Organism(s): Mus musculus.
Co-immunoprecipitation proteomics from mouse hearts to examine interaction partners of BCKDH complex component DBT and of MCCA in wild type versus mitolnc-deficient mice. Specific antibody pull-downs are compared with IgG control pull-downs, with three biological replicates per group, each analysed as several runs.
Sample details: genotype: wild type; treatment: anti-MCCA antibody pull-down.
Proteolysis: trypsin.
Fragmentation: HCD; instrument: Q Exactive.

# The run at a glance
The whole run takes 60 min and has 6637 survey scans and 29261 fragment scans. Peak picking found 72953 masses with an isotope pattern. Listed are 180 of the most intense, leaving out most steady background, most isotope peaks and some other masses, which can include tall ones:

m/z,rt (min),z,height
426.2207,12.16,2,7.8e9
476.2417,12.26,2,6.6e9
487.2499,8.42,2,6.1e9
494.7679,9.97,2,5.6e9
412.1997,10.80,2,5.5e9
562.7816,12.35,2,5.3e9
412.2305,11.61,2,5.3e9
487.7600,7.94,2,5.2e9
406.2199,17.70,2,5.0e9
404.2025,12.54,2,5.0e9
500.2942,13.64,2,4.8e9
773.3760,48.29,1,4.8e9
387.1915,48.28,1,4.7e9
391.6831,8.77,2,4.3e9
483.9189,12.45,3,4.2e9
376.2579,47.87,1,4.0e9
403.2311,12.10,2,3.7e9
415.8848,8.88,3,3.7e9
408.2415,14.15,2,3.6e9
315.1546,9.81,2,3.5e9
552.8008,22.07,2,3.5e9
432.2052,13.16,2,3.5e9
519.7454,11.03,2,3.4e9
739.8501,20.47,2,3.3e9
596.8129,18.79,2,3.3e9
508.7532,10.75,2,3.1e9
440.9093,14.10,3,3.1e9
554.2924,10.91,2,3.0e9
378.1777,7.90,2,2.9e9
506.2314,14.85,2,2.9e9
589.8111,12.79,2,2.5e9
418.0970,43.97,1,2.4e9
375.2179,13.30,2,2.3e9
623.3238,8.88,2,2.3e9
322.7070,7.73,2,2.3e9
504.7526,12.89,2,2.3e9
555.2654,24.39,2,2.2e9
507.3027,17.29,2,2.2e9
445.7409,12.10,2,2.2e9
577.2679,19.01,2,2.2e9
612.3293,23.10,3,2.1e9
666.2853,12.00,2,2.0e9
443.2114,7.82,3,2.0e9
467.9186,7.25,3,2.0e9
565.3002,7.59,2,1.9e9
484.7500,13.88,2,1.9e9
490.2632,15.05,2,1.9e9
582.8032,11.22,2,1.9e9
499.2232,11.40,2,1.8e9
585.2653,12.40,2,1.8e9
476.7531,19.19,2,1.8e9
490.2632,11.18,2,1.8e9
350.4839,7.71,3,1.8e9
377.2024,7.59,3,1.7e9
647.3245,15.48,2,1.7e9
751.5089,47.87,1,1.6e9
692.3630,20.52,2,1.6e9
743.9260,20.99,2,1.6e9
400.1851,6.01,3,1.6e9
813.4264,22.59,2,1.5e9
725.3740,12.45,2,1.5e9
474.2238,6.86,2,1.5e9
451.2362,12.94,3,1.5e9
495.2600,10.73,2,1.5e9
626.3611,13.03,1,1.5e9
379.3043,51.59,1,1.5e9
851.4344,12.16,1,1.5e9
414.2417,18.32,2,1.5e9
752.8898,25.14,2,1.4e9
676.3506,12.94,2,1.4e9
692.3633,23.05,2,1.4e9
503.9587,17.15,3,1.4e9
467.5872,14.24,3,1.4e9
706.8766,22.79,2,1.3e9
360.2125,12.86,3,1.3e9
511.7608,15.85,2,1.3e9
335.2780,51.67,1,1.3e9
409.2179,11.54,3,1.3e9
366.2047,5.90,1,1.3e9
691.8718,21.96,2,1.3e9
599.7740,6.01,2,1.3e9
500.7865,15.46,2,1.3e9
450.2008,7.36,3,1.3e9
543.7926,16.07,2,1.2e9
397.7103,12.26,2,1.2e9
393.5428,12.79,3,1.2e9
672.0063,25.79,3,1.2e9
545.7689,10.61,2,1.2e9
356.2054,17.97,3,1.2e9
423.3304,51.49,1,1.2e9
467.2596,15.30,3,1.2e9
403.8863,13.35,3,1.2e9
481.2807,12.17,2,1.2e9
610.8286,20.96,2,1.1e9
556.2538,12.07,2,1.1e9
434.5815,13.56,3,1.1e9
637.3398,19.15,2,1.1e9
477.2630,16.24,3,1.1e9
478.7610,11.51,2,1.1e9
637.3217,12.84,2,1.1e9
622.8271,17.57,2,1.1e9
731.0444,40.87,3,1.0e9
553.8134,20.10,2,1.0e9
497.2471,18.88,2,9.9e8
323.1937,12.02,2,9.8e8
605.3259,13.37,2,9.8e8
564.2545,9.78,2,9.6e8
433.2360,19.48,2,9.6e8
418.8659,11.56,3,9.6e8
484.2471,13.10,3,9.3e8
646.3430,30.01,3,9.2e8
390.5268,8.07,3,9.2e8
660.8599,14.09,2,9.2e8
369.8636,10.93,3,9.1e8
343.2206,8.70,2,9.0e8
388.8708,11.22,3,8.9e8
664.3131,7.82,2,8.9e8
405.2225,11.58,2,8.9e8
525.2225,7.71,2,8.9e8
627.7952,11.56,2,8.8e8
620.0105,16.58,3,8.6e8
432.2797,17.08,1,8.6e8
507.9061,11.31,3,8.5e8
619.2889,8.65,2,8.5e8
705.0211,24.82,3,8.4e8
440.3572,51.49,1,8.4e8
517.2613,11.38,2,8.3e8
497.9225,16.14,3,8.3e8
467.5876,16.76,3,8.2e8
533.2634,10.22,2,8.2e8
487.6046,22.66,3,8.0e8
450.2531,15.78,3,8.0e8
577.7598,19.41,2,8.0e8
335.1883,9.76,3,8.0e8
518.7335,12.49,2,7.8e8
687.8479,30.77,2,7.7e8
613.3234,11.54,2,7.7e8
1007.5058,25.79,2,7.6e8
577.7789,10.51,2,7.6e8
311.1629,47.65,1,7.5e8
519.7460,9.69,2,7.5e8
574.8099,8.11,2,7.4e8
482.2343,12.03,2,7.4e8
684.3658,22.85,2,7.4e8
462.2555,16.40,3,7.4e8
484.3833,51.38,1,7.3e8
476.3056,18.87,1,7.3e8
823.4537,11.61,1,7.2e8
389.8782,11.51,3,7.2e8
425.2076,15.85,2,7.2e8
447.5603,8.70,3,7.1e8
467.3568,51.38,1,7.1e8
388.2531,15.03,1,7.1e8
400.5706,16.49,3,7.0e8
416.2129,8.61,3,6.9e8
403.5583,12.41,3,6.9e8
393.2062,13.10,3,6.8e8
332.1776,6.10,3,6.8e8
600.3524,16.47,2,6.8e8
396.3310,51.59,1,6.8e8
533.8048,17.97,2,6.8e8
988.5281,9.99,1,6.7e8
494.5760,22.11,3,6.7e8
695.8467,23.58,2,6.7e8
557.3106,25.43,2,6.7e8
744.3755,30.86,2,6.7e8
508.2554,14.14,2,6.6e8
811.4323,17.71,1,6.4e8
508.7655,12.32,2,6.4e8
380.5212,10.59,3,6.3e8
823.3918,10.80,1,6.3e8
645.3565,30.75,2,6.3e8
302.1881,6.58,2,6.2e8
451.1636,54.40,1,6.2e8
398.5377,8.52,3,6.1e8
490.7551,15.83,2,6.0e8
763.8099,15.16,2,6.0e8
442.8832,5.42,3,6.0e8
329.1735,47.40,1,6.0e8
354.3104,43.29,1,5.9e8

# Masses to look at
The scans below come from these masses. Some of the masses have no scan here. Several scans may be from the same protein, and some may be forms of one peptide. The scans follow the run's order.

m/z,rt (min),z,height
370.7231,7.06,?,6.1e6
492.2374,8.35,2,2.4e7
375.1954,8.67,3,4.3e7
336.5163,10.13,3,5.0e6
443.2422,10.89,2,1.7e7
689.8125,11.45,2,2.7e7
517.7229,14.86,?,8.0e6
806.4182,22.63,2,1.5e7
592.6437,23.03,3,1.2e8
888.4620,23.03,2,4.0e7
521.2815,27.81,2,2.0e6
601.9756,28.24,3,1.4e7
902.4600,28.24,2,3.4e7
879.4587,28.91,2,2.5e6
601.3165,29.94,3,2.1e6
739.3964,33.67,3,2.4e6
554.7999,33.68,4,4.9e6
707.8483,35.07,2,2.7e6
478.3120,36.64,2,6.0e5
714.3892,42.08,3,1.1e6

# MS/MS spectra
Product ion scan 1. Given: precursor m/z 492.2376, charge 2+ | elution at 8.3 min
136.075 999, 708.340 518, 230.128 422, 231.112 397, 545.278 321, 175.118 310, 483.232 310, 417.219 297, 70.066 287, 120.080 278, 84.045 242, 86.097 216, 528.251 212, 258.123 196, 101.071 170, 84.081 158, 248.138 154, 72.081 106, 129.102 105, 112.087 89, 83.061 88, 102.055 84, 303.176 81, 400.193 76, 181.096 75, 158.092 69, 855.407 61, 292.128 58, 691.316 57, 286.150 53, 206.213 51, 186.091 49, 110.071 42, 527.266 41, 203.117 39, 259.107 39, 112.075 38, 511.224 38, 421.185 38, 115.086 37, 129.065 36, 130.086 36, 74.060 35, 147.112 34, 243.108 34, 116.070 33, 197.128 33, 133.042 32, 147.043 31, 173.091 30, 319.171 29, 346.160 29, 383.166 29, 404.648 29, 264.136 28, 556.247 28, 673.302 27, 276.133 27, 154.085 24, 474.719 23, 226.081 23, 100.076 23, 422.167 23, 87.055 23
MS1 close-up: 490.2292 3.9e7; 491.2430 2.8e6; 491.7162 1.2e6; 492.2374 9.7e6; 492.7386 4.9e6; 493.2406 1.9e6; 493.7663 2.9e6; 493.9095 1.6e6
Peak identities: 84.045 is imm(Q-NH3), 87.055 is imm(N), 101.071 is a1, 112.087 is imm(R-NH3), 120.080 is imm(F), 136.075 is imm(Y), 158.092 is y1-NH3, 175.118 is y1, 243.108 is internal-QN, 248.138 is a2, 258.123 is b2-H2O, 259.107 is b2-NH3, 276.133 is b2, 286.150 is y2-NH3, 292.128 is internal-YQ, 303.176 is y2, 346.160 is y5-NH3++, 400.193 is y3-NH3, 417.219 is y3, 421.185 is b3-H2O, 422.167 is b3-NH3, 483.232 is parent-H2O++, 527.266 is y4-H2O, 528.251 is y4-NH3, 545.278 is y4, 691.316 is y5-NH3, 708.340 is y5, 855.407 is y6
Likeliest peptide: QFYQNQR
Chance of being right: 99%

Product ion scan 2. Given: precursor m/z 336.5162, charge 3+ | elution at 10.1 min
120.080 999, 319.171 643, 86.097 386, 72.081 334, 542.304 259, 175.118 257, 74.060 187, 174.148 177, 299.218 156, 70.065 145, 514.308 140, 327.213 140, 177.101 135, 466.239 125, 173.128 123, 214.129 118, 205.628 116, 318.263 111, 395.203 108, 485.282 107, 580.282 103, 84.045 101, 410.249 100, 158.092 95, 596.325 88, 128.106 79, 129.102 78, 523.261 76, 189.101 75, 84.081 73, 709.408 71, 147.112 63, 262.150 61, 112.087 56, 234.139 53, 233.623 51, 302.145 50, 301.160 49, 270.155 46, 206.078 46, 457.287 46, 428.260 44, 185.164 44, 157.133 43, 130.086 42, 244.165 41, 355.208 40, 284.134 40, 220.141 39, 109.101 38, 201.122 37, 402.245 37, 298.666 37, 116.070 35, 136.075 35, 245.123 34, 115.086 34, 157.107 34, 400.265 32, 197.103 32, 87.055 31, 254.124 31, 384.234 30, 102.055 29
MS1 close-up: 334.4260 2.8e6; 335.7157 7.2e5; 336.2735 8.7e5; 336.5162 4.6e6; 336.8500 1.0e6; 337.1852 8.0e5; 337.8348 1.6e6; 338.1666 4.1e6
Peak identities: 74.060 is imm(T), 86.097 is imm(L/I), 112.087 is imm(R-NH3), 120.080 is imm(F), 157.107 is y1-H2O, 158.092 is y1-NH3, 175.118 is y1, 197.103 is b2-NH3, 205.628 is b4-H2O++, 214.129 is b2, 233.623 is y4++, 234.139 is b5-H2O++, 245.123 is y2-NH3, 262.150 is y2, 299.218 is a3, 301.160 is y3-H2O, 302.145 is y3-NH3, 319.171 is y3, 327.213 is b3, 400.265 is a4, 410.249 is b4-H2O, 428.260 is b4, 457.287 is a5, 466.239 is y4, 485.282 is b5, 514.308 is a6, 523.261 is y5, 542.304 is b6, 580.282 is y6
Likeliest peptide: RGLTGGFGSR
Chance of being right: 99%

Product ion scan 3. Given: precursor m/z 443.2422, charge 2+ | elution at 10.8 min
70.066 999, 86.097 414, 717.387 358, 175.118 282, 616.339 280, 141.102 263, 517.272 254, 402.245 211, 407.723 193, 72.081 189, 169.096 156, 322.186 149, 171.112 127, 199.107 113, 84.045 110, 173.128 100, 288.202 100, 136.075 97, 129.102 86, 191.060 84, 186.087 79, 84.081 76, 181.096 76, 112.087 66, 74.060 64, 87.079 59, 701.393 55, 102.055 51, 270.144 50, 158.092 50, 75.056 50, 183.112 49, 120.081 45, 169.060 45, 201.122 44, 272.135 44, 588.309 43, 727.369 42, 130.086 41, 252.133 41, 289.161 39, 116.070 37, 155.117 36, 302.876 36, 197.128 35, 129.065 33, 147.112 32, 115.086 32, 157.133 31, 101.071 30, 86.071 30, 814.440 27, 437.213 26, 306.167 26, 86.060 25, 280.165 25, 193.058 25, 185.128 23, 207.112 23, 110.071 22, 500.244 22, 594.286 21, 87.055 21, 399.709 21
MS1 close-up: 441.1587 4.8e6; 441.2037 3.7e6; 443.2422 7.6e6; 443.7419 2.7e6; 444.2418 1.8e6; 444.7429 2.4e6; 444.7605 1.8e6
Peak identities: 70.066 is imm(P), 72.081 is imm(V), 74.060 is imm(T), 86.097 is imm(L/I), 87.055 is imm(N), 112.087 is imm(R-NH3), 141.102 is a2, 158.092 is y1-NH3, 169.096 is b2, 171.112 is internal-PT-CO, 173.128 is internal-TV-CO, 175.118 is y1, 181.096 is internal-PT-H2O, 183.112 is internal-TV-H2O, 199.107 is internal-PT, 201.122 is internal-TV, 252.133 is b3-H2O, 270.144 is b3, 272.135 is y2-NH3, 289.161 is y2, 402.245 is y3, 407.723 is y7++, 500.244 is y4-NH3, 517.272 is y4, 616.339 is y5, 717.387 is y6, 814.440 is y7
Likeliest peptide: APTVDLNR
Chance of being right: 99%

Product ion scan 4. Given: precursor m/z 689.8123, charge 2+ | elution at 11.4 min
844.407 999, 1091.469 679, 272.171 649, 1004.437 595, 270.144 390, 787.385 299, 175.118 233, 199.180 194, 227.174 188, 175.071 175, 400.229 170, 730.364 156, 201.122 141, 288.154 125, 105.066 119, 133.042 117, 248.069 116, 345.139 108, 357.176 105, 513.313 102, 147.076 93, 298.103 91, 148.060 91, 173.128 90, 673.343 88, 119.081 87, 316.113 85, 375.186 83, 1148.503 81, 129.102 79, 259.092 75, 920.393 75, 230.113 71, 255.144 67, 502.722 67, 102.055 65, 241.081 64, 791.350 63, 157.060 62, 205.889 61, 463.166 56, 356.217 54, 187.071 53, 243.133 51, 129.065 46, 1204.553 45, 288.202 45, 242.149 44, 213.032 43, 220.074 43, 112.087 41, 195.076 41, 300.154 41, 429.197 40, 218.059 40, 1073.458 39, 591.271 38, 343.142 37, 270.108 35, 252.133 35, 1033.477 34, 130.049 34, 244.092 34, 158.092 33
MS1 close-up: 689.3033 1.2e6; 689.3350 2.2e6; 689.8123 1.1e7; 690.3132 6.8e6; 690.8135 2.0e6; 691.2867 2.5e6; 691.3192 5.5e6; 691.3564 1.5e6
Peak identities: 112.087 is imm(R-NH3), 133.042 is imm(C(cam)), 147.076 is a2, 157.060 is b2-H2O, 158.092 is y1-NH3, 173.128 is internal-SL-CO, 175.071 is b2, 175.118 is y1, 201.122 is internal-SL, 218.059 is internal-C(cam)G, 220.074 is internal-SC(cam)-CO, 242.149 is internal-LQ, 248.069 is internal-SC(cam), 255.144 is y2-NH3, 270.144 is b3-H2O, 272.171 is y2, 288.154 is b3, 357.176 is b4-H2O, 375.186 is b4, 400.229 is y3, 502.722 is y9++, 513.313 is y4, 673.343 is y5, 730.364 is y6, 787.385 is y7, 844.407 is y8, 1004.437 is y9, 1073.458 is y10-H2O, 1091.469 is y10, 1204.553 is y11
Likeliest peptide: SSLSC(cam)GGGC(cam)LQPR
Chance of being right: 99%

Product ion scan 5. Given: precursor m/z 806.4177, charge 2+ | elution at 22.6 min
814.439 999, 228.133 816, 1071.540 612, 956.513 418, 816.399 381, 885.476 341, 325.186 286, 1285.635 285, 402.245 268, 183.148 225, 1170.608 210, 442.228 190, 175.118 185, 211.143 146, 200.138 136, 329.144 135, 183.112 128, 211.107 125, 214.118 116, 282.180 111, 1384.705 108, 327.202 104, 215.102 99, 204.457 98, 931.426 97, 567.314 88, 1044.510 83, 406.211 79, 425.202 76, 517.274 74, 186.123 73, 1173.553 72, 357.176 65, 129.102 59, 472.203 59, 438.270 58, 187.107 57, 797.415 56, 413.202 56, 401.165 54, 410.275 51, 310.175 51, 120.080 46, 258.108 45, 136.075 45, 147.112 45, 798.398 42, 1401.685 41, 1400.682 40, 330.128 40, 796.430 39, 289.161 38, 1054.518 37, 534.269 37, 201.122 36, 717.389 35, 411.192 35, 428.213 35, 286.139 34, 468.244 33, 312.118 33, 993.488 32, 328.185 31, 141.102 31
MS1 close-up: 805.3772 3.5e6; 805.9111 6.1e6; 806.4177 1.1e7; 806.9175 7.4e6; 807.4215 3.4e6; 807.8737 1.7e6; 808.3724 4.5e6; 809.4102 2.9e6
Against scan 3, this peptide measures about 726.35 Da heavier. Recurring here: that scan's y1, y2, y3, y4, y6 and y7.
Peak identities: 175.118 is y1, 183.112 is internal-TV-H2O, 186.123 is internal-NV-CO, 187.107 is internal-VD-CO, 200.138 is a2, 201.122 is internal-TV, 211.107 is b2-NH3, 214.118 is internal-NV, 215.102 is internal-VD, 228.133 is b2, 258.108 is internal-DAA, 286.139 is internal-VDA, 289.161 is y2, 310.175 is b3-NH3, 327.202 is b3, 328.185 is internal-VDL, 329.144 is internal-NVD, 330.128 is internal-DVD, 357.176 is internal-VDAA, 401.165 is internal-DVDA, 402.245 is y3, 413.202 is internal-PTVD, 425.202 is b4-NH3, 428.213 is internal-NVDV, 442.228 is b4, 517.274 is y4, 717.389 is y6, 796.430 is y7-H2O, 797.415 is parent-H2O++, 798.398 is b8, 814.439 is y7, 885.476 is y8, 956.513 is y9, 1054.518 is y10-NH3, 1071.540 is y10, 1170.608 is y11, 1285.635 is y12, 1384.705 is y13
Likeliest peptide: LNVDVDAAPTVDLNR
Chance of being right: 75%

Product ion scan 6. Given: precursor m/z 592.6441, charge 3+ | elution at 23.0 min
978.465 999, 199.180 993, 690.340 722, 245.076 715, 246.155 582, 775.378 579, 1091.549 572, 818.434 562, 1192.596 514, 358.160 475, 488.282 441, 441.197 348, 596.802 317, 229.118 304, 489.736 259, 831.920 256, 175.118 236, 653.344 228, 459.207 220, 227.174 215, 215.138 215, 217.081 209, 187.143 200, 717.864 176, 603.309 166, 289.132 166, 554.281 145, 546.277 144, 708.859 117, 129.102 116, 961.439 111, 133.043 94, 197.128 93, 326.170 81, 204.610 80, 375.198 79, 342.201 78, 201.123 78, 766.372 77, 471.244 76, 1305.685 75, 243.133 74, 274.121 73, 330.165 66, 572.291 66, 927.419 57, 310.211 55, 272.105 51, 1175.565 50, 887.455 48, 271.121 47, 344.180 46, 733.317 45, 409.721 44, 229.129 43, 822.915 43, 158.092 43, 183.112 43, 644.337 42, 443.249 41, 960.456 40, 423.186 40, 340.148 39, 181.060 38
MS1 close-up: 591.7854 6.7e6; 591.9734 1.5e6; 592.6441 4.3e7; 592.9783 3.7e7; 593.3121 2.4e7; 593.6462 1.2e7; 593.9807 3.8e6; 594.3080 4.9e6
Peak identities: 133.043 is imm(C(cam)), 158.092 is y1-NH3, 175.118 is y1, 187.143 is internal-LT-CO, 197.128 is internal-LT-H2O, 199.180 is a2, 201.123 is internal-LD-CO, 215.138 is internal-LT, 217.081 is internal-DE-CO, 227.174 is b2, 229.118 is internal-LD, 229.129 is y2-NH3, 243.133 is internal-EL, 245.076 is internal-DE, 246.155 is y2, 274.121 is internal-LC(cam), 289.132 is internal-C(cam)K, 326.170 is internal-ELT-H2O, 340.148 is internal-LDE-H2O, 342.201 is b3, 344.180 is internal-ELT, 358.160 is internal-LDE, 375.198 is y3, 409.721 is y7++, 443.249 is a4, 459.207 is internal-DELT, 471.244 is b4, 488.282 is y4, 489.736 is y8++, 546.277 is y9++, 596.802 is y10++, 603.309 is y5, 644.337 is y11-H2O++, 653.344 is y11++, 690.340 is y6, 708.859 is y12-H2O++, 717.864 is y12++, 766.372 is y13-H2O++, 775.378 is y13++, 818.434 is y7, 822.915 is y14-H2O++, 831.920 is y14++, 960.456 is y8-H2O, 961.439 is y8-NH3, 978.465 is y8, 1091.549 is y9, 1175.565 is y10-NH3, 1192.596 is y10, 1305.685 is y11
Likeliest peptide: ILDELTLC(cam)KSDLEAR
Chance of being right: 99%

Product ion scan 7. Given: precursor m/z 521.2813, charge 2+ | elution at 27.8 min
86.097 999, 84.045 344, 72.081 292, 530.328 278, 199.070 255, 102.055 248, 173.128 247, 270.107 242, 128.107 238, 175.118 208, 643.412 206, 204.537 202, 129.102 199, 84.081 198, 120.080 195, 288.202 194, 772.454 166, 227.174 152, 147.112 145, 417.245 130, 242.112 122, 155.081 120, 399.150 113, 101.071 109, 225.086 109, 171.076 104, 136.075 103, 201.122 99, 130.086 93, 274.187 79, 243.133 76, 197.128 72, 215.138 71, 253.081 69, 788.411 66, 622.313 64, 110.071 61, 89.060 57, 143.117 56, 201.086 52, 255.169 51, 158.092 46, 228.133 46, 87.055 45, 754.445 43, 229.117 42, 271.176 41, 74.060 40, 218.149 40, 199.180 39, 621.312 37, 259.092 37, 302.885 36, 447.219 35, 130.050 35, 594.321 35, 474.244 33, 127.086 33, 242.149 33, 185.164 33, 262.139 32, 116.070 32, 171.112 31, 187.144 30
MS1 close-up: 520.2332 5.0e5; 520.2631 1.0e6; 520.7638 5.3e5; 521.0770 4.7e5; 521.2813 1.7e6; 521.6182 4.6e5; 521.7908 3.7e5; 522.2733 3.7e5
Peak identities: 84.045 is b1, 84.081 is imm(K-NH3), 86.097 is imm(L/I), 102.055 is imm(E), 129.102 is y1-H2O, 130.086 is y1-NH3, 147.112 is y1, 242.112 is a3, 270.107 is b3, 399.150 is b4, 530.328 is y5, 643.412 is y6, 754.445 is y7-H2O, 772.454 is y7
Likeliest peptide: (+26)-GGEELSAPKK
Chance of being right: 85%

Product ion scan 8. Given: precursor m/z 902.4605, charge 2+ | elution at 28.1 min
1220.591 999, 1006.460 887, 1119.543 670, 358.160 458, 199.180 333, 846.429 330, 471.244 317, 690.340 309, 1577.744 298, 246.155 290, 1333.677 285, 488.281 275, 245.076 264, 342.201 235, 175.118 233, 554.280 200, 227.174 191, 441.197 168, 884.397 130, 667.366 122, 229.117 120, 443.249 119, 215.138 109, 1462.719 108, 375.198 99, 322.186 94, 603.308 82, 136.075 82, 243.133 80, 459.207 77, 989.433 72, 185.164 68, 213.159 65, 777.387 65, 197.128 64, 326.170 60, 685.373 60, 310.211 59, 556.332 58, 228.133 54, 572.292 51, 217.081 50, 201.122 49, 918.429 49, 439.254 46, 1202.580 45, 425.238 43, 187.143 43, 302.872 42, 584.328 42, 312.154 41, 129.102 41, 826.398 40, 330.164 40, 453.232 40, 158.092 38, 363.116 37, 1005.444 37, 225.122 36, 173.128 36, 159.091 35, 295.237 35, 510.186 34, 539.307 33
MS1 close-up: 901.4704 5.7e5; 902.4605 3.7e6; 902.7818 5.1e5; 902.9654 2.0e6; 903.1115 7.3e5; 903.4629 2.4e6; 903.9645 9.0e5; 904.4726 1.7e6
Relative to scan 6, the neutral mass is about 28.00 Da heavier. The peaks in common include scan 6's b3, b4, y1, y2, y3, y4, y5 and y6. Moved by the same mass: that scan's y7 to 846.429, y8 to 1006.460, y9 to 1119.543, y10 to 1220.591, y11 to 1333.677.
Peak identities: 158.092 is y1-NH3, 175.118 is y1, 187.143 is internal-LT-CO, 197.128 is internal-LT-H2O, 199.180 is a2, 201.122 is internal-LD-CO, 215.138 is internal-LT, 217.081 is internal-DE-CO, 225.122 is internal-EL-H2O, 227.174 is b2, 229.117 is internal-LD, 243.133 is internal-EL, 245.076 is internal-DE, 246.155 is y2, 342.201 is b3, 358.160 is internal-LDE, 375.198 is y3, 443.249 is a4, 453.232 is b4-H2O, 459.207 is internal-DELT, 471.244 is b4, 488.281 is y4, 556.332 is a5, 584.328 is b5, 603.308 is y5, 667.366 is b6-H2O, 685.373 is b6, 690.340 is y6, 846.429 is y7, 989.433 is y8-NH3, 1006.460 is y8, 1119.543 is y9, 1202.580 is y10-H2O, 1220.591 is y10, 1333.677 is y11, 1462.719 is y12, 1577.744 is y13
Likeliest peptide: ILDELTLC(cam)K(fo)SDLEAR
Chance of being right: 90%

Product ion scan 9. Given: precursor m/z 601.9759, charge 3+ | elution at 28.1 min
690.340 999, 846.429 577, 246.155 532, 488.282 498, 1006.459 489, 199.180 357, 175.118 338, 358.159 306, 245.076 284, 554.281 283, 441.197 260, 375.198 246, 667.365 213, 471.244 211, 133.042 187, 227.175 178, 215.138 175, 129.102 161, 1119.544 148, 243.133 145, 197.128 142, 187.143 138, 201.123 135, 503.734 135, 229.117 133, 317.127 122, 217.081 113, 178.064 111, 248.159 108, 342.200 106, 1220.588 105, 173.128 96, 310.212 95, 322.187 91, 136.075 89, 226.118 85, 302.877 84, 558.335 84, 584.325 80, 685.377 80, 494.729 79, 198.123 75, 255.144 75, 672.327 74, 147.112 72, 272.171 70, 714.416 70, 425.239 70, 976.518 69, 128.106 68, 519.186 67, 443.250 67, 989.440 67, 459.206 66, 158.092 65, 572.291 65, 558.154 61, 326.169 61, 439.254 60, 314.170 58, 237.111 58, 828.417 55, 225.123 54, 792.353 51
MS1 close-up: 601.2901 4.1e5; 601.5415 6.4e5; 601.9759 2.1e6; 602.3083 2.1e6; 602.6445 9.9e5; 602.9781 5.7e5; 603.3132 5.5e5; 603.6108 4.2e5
The same neutral mass as scan 8, at another charge and at about the same time. Recurring here: that scan's y2, y3, y4, y6, y7, y8, y9 and y10.
Peak identities: 133.042 is imm(C(cam)), 158.092 is y1-NH3, 175.118 is y1, 187.143 is internal-LT-CO, 197.128 is internal-LT-H2O, 199.180 is a2, 201.123 is internal-LD-CO, 215.138 is internal-LT, 217.081 is internal-DE-CO, 225.123 is internal-EL-H2O, 227.175 is b2, 229.117 is internal-LD, 243.133 is internal-EL, 245.076 is internal-DE, 246.155 is y2, 314.170 is internal-LEA, 317.127 is internal-C(cam)K(fo), 342.200 is b3, 358.159 is internal-LDE, 375.198 is y3, 443.250 is a4, 459.206 is internal-DELT, 471.244 is b4, 488.282 is y4, 494.729 is y8-H2O++, 503.734 is y8++, 519.186 is internal-C(cam)K(fo)SD, 584.325 is b5, 667.365 is b6-H2O, 672.327 is y6-H2O, 685.377 is b6, 690.340 is y6, 828.417 is y7-H2O, 846.429 is y7, 989.440 is y8-NH3, 1006.459 is y8, 1119.544 is y9, 1220.588 is y10
Likeliest peptide: ILDELTLC(cam)K(fo)SDLEAR
Chance of being right: 90%

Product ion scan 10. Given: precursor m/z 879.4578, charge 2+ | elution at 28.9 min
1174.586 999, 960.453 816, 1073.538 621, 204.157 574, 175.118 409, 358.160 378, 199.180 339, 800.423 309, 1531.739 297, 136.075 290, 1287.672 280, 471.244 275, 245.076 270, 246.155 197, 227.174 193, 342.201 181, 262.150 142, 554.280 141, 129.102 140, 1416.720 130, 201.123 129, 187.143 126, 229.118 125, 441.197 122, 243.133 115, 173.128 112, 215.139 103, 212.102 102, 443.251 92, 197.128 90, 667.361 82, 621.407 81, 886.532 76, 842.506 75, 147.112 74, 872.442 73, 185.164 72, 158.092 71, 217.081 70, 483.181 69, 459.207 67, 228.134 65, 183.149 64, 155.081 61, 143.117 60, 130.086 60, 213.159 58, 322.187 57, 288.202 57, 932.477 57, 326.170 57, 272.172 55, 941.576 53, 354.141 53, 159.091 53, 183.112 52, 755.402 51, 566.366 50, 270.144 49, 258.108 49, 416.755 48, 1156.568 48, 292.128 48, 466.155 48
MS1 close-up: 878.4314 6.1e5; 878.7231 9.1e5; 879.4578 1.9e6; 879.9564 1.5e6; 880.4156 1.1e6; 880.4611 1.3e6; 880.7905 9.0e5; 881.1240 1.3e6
Peak identities: 158.092 is y1-NH3, 175.118 is y1, 187.143 is internal-LT-CO, 197.128 is internal-LT-H2O, 199.180 is a2, 201.123 is internal-LD-CO, 215.139 is internal-LT, 217.081 is internal-DE-CO, 227.174 is b2, 229.118 is internal-LD, 243.133 is internal-EL, 245.076 is internal-DE, 246.155 is y2, 342.201 is b3, 358.160 is internal-LDE, 443.251 is a4, 459.207 is internal-DELT, 471.244 is b4, 667.361 is b6-H2O, 800.423 is y7, 960.453 is y8, 1073.538 is y9, 1156.568 is y10-H2O, 1174.586 is y10, 1287.672 is y11, 1416.720 is y12, 1531.739 is y13
Likeliest peptide: ILDELTLC(cam)KSDLE(-h2o)AR
Chance of being right: 30%
Other candidates: ILDELTLC(cam)KSD(-h2o)LEAR, probability 30%; ILDELTLC(cam)KS(-h2o)DLEAR, probability 25%

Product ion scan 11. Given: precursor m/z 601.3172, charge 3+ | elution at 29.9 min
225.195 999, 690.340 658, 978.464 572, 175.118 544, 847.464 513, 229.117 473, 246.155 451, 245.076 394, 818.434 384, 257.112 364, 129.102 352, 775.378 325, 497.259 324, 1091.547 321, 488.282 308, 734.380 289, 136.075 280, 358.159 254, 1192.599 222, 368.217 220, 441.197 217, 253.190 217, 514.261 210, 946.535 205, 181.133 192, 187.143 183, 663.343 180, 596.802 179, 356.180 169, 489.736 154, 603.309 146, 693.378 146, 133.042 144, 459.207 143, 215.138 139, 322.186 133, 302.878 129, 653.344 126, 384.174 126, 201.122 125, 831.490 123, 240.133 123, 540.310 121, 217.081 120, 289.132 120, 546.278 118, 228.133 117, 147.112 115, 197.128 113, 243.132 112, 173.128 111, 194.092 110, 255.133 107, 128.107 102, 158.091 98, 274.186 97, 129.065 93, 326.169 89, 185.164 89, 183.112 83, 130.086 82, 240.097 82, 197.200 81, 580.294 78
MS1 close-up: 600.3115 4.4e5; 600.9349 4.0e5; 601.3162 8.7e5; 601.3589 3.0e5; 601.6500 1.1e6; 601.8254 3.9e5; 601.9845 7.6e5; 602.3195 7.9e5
Relative to scan 6, this peptide measures about 26.02 Da heavier. The peaks in common include scan 6's y8, y8++, y9, y9++, y10, y10++, y11++ and y13++. Shifted by that mass: that scan's b2 to 253.190, b3 to 368.217, b4 to 497.259.
Peak identities: 133.042 is imm(C(cam)), 158.091 is y1-NH3, 175.118 is y1, 187.143 is internal-LT-CO, 197.128 is internal-LT-H2O, 201.122 is internal-LD-CO, 215.138 is internal-LT, 217.081 is internal-DE-CO, 225.195 is a2, 229.117 is internal-LD, 243.132 is internal-EL, 245.076 is internal-DE, 246.155 is y2, 253.190 is b2, 289.132 is internal-C(cam)K, 358.159 is internal-LDE, 368.217 is b3, 459.207 is internal-DELT, 488.282 is y4, 489.736 is y8++, 497.259 is b4, 546.278 is y9++, 596.802 is y10++, 603.309 is y5, 653.344 is y11++, 690.340 is y6, 693.378 is b6-H2O, 775.378 is y13++, 818.434 is y7, 978.464 is y8, 1091.547 is y9, 1192.599 is y10
Likeliest peptide: (+26)-ILDELTLC(cam)KSDLEAR
Chance of being right: 85%

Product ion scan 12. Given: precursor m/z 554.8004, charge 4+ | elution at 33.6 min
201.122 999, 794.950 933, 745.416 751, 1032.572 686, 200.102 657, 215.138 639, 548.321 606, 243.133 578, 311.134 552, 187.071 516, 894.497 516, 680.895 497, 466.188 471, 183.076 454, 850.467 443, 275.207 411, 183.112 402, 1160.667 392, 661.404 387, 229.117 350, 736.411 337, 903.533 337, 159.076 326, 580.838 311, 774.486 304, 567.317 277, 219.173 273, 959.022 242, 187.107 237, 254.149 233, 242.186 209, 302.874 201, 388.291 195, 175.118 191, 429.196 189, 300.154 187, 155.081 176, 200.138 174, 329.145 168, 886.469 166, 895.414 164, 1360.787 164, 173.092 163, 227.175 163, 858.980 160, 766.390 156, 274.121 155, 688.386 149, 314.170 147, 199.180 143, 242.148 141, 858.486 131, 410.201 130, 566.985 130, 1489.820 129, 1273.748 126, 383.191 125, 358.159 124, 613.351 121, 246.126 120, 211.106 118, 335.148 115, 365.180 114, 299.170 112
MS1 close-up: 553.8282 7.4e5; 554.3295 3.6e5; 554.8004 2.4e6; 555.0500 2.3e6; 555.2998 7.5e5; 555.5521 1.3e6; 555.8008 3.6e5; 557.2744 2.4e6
Peak identities: 159.076 is a2, 183.112 is internal-SL-H2O, 187.071 is b2, 199.180 is internal-LL-CO, 200.102 is internal-AQ, 201.122 is internal-SL, 215.138 is internal-LE-CO, 227.175 is internal-LL, 229.117 is internal-DL, 242.186 is internal-LK, 243.133 is internal-LE, 246.126 is internal-LC(cam)-CO, 274.121 is internal-LC(cam), 275.207 is y2, 299.170 is internal-AQV, 300.154 is b3, 311.134 is internal-EAQ-H2O, 314.170 is internal-LEA, 329.145 is internal-EAQ, 358.159 is internal-DLE, 388.291 is y3, 429.196 is b4, 548.321 is y4, 580.838 is y9++, 661.404 is y5, 680.895 is y11++, 736.411 is y12-H2O++, 745.416 is y12++, 774.486 is y6, 794.950 is y13++, 850.467 is y14-NH3++, 858.980 is y14++, 894.497 is y15++, 903.533 is y7, 959.022 is y16++, 1032.572 is y8, 1160.667 is y9, 1273.748 is y10, 1360.787 is y11, 1489.820 is y12
Likeliest peptide: ADLEAQVESLKEELLC(cam)LKK
Chance of being right: 99%

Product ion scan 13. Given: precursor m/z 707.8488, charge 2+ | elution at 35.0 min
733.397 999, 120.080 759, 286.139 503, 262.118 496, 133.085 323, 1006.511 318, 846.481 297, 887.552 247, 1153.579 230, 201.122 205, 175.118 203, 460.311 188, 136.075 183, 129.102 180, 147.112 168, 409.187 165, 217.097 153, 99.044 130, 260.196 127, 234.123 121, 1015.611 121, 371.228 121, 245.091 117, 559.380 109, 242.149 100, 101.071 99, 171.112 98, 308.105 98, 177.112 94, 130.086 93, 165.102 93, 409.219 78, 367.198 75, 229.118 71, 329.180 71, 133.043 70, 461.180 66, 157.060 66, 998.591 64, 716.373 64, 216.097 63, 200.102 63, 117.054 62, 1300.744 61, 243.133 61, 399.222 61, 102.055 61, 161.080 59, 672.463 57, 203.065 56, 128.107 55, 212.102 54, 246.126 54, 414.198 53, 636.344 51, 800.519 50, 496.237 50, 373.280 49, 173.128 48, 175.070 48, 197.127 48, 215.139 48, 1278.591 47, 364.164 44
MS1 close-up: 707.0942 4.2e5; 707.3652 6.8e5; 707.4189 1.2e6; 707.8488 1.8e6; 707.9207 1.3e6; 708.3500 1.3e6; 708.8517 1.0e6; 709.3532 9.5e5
Peak identities: 120.080 is imm(F), 133.043 is imm(C(cam)), 173.128 is internal-LS-CO, 175.118 is y1, 201.122 is internal-LS, 212.102 is internal-PN, 234.123 is a2, 245.091 is b2-NH3, 262.118 is b2, 308.105 is internal-FC(cam), 409.187 is b3, 409.219 is y3, 636.344 is y5, 716.373 is y6-NH3, 733.397 is y6, 846.481 is y7, 1006.511 is y8, 1153.579 is y9
Likeliest peptide: FNFC(cam)LPNLSFR
Chance of being right: 99%

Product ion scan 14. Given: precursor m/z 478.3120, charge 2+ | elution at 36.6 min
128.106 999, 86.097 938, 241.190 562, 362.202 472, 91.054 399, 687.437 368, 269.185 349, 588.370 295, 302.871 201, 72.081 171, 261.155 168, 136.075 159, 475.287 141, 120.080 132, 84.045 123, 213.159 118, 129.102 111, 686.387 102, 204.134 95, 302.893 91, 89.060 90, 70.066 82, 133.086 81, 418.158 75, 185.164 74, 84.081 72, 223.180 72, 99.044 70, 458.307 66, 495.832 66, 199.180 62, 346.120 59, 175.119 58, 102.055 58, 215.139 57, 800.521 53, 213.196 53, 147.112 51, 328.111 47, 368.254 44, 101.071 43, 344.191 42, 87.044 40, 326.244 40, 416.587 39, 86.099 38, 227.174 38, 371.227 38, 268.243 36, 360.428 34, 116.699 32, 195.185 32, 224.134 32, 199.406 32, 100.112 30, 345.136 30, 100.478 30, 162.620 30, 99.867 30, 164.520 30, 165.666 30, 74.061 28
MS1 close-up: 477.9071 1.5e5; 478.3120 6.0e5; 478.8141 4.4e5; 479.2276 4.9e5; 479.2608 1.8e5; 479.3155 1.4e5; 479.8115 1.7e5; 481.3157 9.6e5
Peak identities: nothing assigned
Likeliest peptide: no confident match

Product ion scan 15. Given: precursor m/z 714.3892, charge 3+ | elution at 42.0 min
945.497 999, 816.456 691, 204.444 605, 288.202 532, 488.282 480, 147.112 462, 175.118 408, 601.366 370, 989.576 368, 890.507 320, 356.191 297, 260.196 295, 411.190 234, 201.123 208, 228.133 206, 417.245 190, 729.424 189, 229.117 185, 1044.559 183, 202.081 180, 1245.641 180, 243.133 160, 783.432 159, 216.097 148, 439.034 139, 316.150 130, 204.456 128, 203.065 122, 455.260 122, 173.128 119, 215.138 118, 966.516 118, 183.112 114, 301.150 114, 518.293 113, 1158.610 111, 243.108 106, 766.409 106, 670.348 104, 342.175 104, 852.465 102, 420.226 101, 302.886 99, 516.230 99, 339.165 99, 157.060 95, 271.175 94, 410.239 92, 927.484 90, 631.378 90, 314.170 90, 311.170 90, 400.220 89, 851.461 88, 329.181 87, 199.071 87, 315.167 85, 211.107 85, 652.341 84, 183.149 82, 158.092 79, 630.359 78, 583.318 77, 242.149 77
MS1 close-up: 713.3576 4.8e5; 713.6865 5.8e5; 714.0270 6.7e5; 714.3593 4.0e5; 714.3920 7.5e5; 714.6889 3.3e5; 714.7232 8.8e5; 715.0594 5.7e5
Peak identities: 158.092 is y1-NH3, 173.128 is internal-SL-CO, 175.118 is y1, 183.112 is internal-SL-H2O, 201.123 is internal-SL, 202.081 is internal-SN, 211.107 is b2-NH3, 215.138 is internal-EI-CO, 216.097 is internal-QS, 228.133 is b2, 229.117 is internal-VE, 242.149 is internal-QL, 243.108 is internal-NQ, 243.133 is internal-EI, 271.175 is y2-NH3, 288.202 is y2, 301.150 is internal-SNV, 311.170 is internal-QSL-H2O, 314.170 is internal-LAE, 315.167 is internal-VQS, 316.150 is internal-VES, 329.181 is internal-QSL, 339.165 is b3-NH3, 342.175 is internal-NQV, 356.191 is b3, 400.220 is y3-NH3, 417.245 is y3, 455.260 is b4, 488.282 is y4, 583.318 is b5, 601.366 is y5, 652.341 is b6-H2O, 670.348 is b6, 729.424 is y6, 766.409 is b7-NH3, 783.432 is b7, 816.456 is y7, 927.484 is y8-H2O, 945.497 is y8, 966.516 is b9-NH3, 1044.559 is y9, 1158.610 is y10, 1245.641 is y11
Likeliest peptide: LNQVQSLISNVESQLAEIR
Chance of being right: 99%

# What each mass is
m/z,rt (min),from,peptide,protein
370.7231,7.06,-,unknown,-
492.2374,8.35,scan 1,QFYQNQR,-
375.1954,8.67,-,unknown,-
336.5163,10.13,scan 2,RGLTGGFGSR,-
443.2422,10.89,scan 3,APTVDLNR,-
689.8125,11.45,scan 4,SSLSC(cam)GGGC(cam)LQPR,-
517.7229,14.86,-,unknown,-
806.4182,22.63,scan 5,LNVDVDAAPTVDLNR (uncertain),-
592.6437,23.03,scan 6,ILDELTLC(cam)KSDLEAR,-
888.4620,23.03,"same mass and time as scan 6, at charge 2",ILDELTLC(cam)KSDLEAR,-
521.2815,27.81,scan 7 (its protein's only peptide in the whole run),(+26)-GGEELSAPKK,Lamc3 (rests on one peptide)
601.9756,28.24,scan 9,ILDELTLC(cam)K(fo)SDLEAR,-
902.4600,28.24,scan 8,ILDELTLC(cam)K(fo)SDLEAR,-
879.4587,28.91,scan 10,ILDELTLC(cam)KSDLE(-h2o)AR (site uncertain),-
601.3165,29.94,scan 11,(+26)-ILDELTLC(cam)KSDLEAR,-
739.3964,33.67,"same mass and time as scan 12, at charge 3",ADLEAQVESLKEELLC(cam)LKK,-
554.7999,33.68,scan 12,ADLEAQVESLKEELLC(cam)LKK,-
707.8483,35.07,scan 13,FNFC(cam)LPNLSFR,-
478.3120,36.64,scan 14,unknown,-
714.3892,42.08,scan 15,LNQVQSLISNVESQLAEIR,-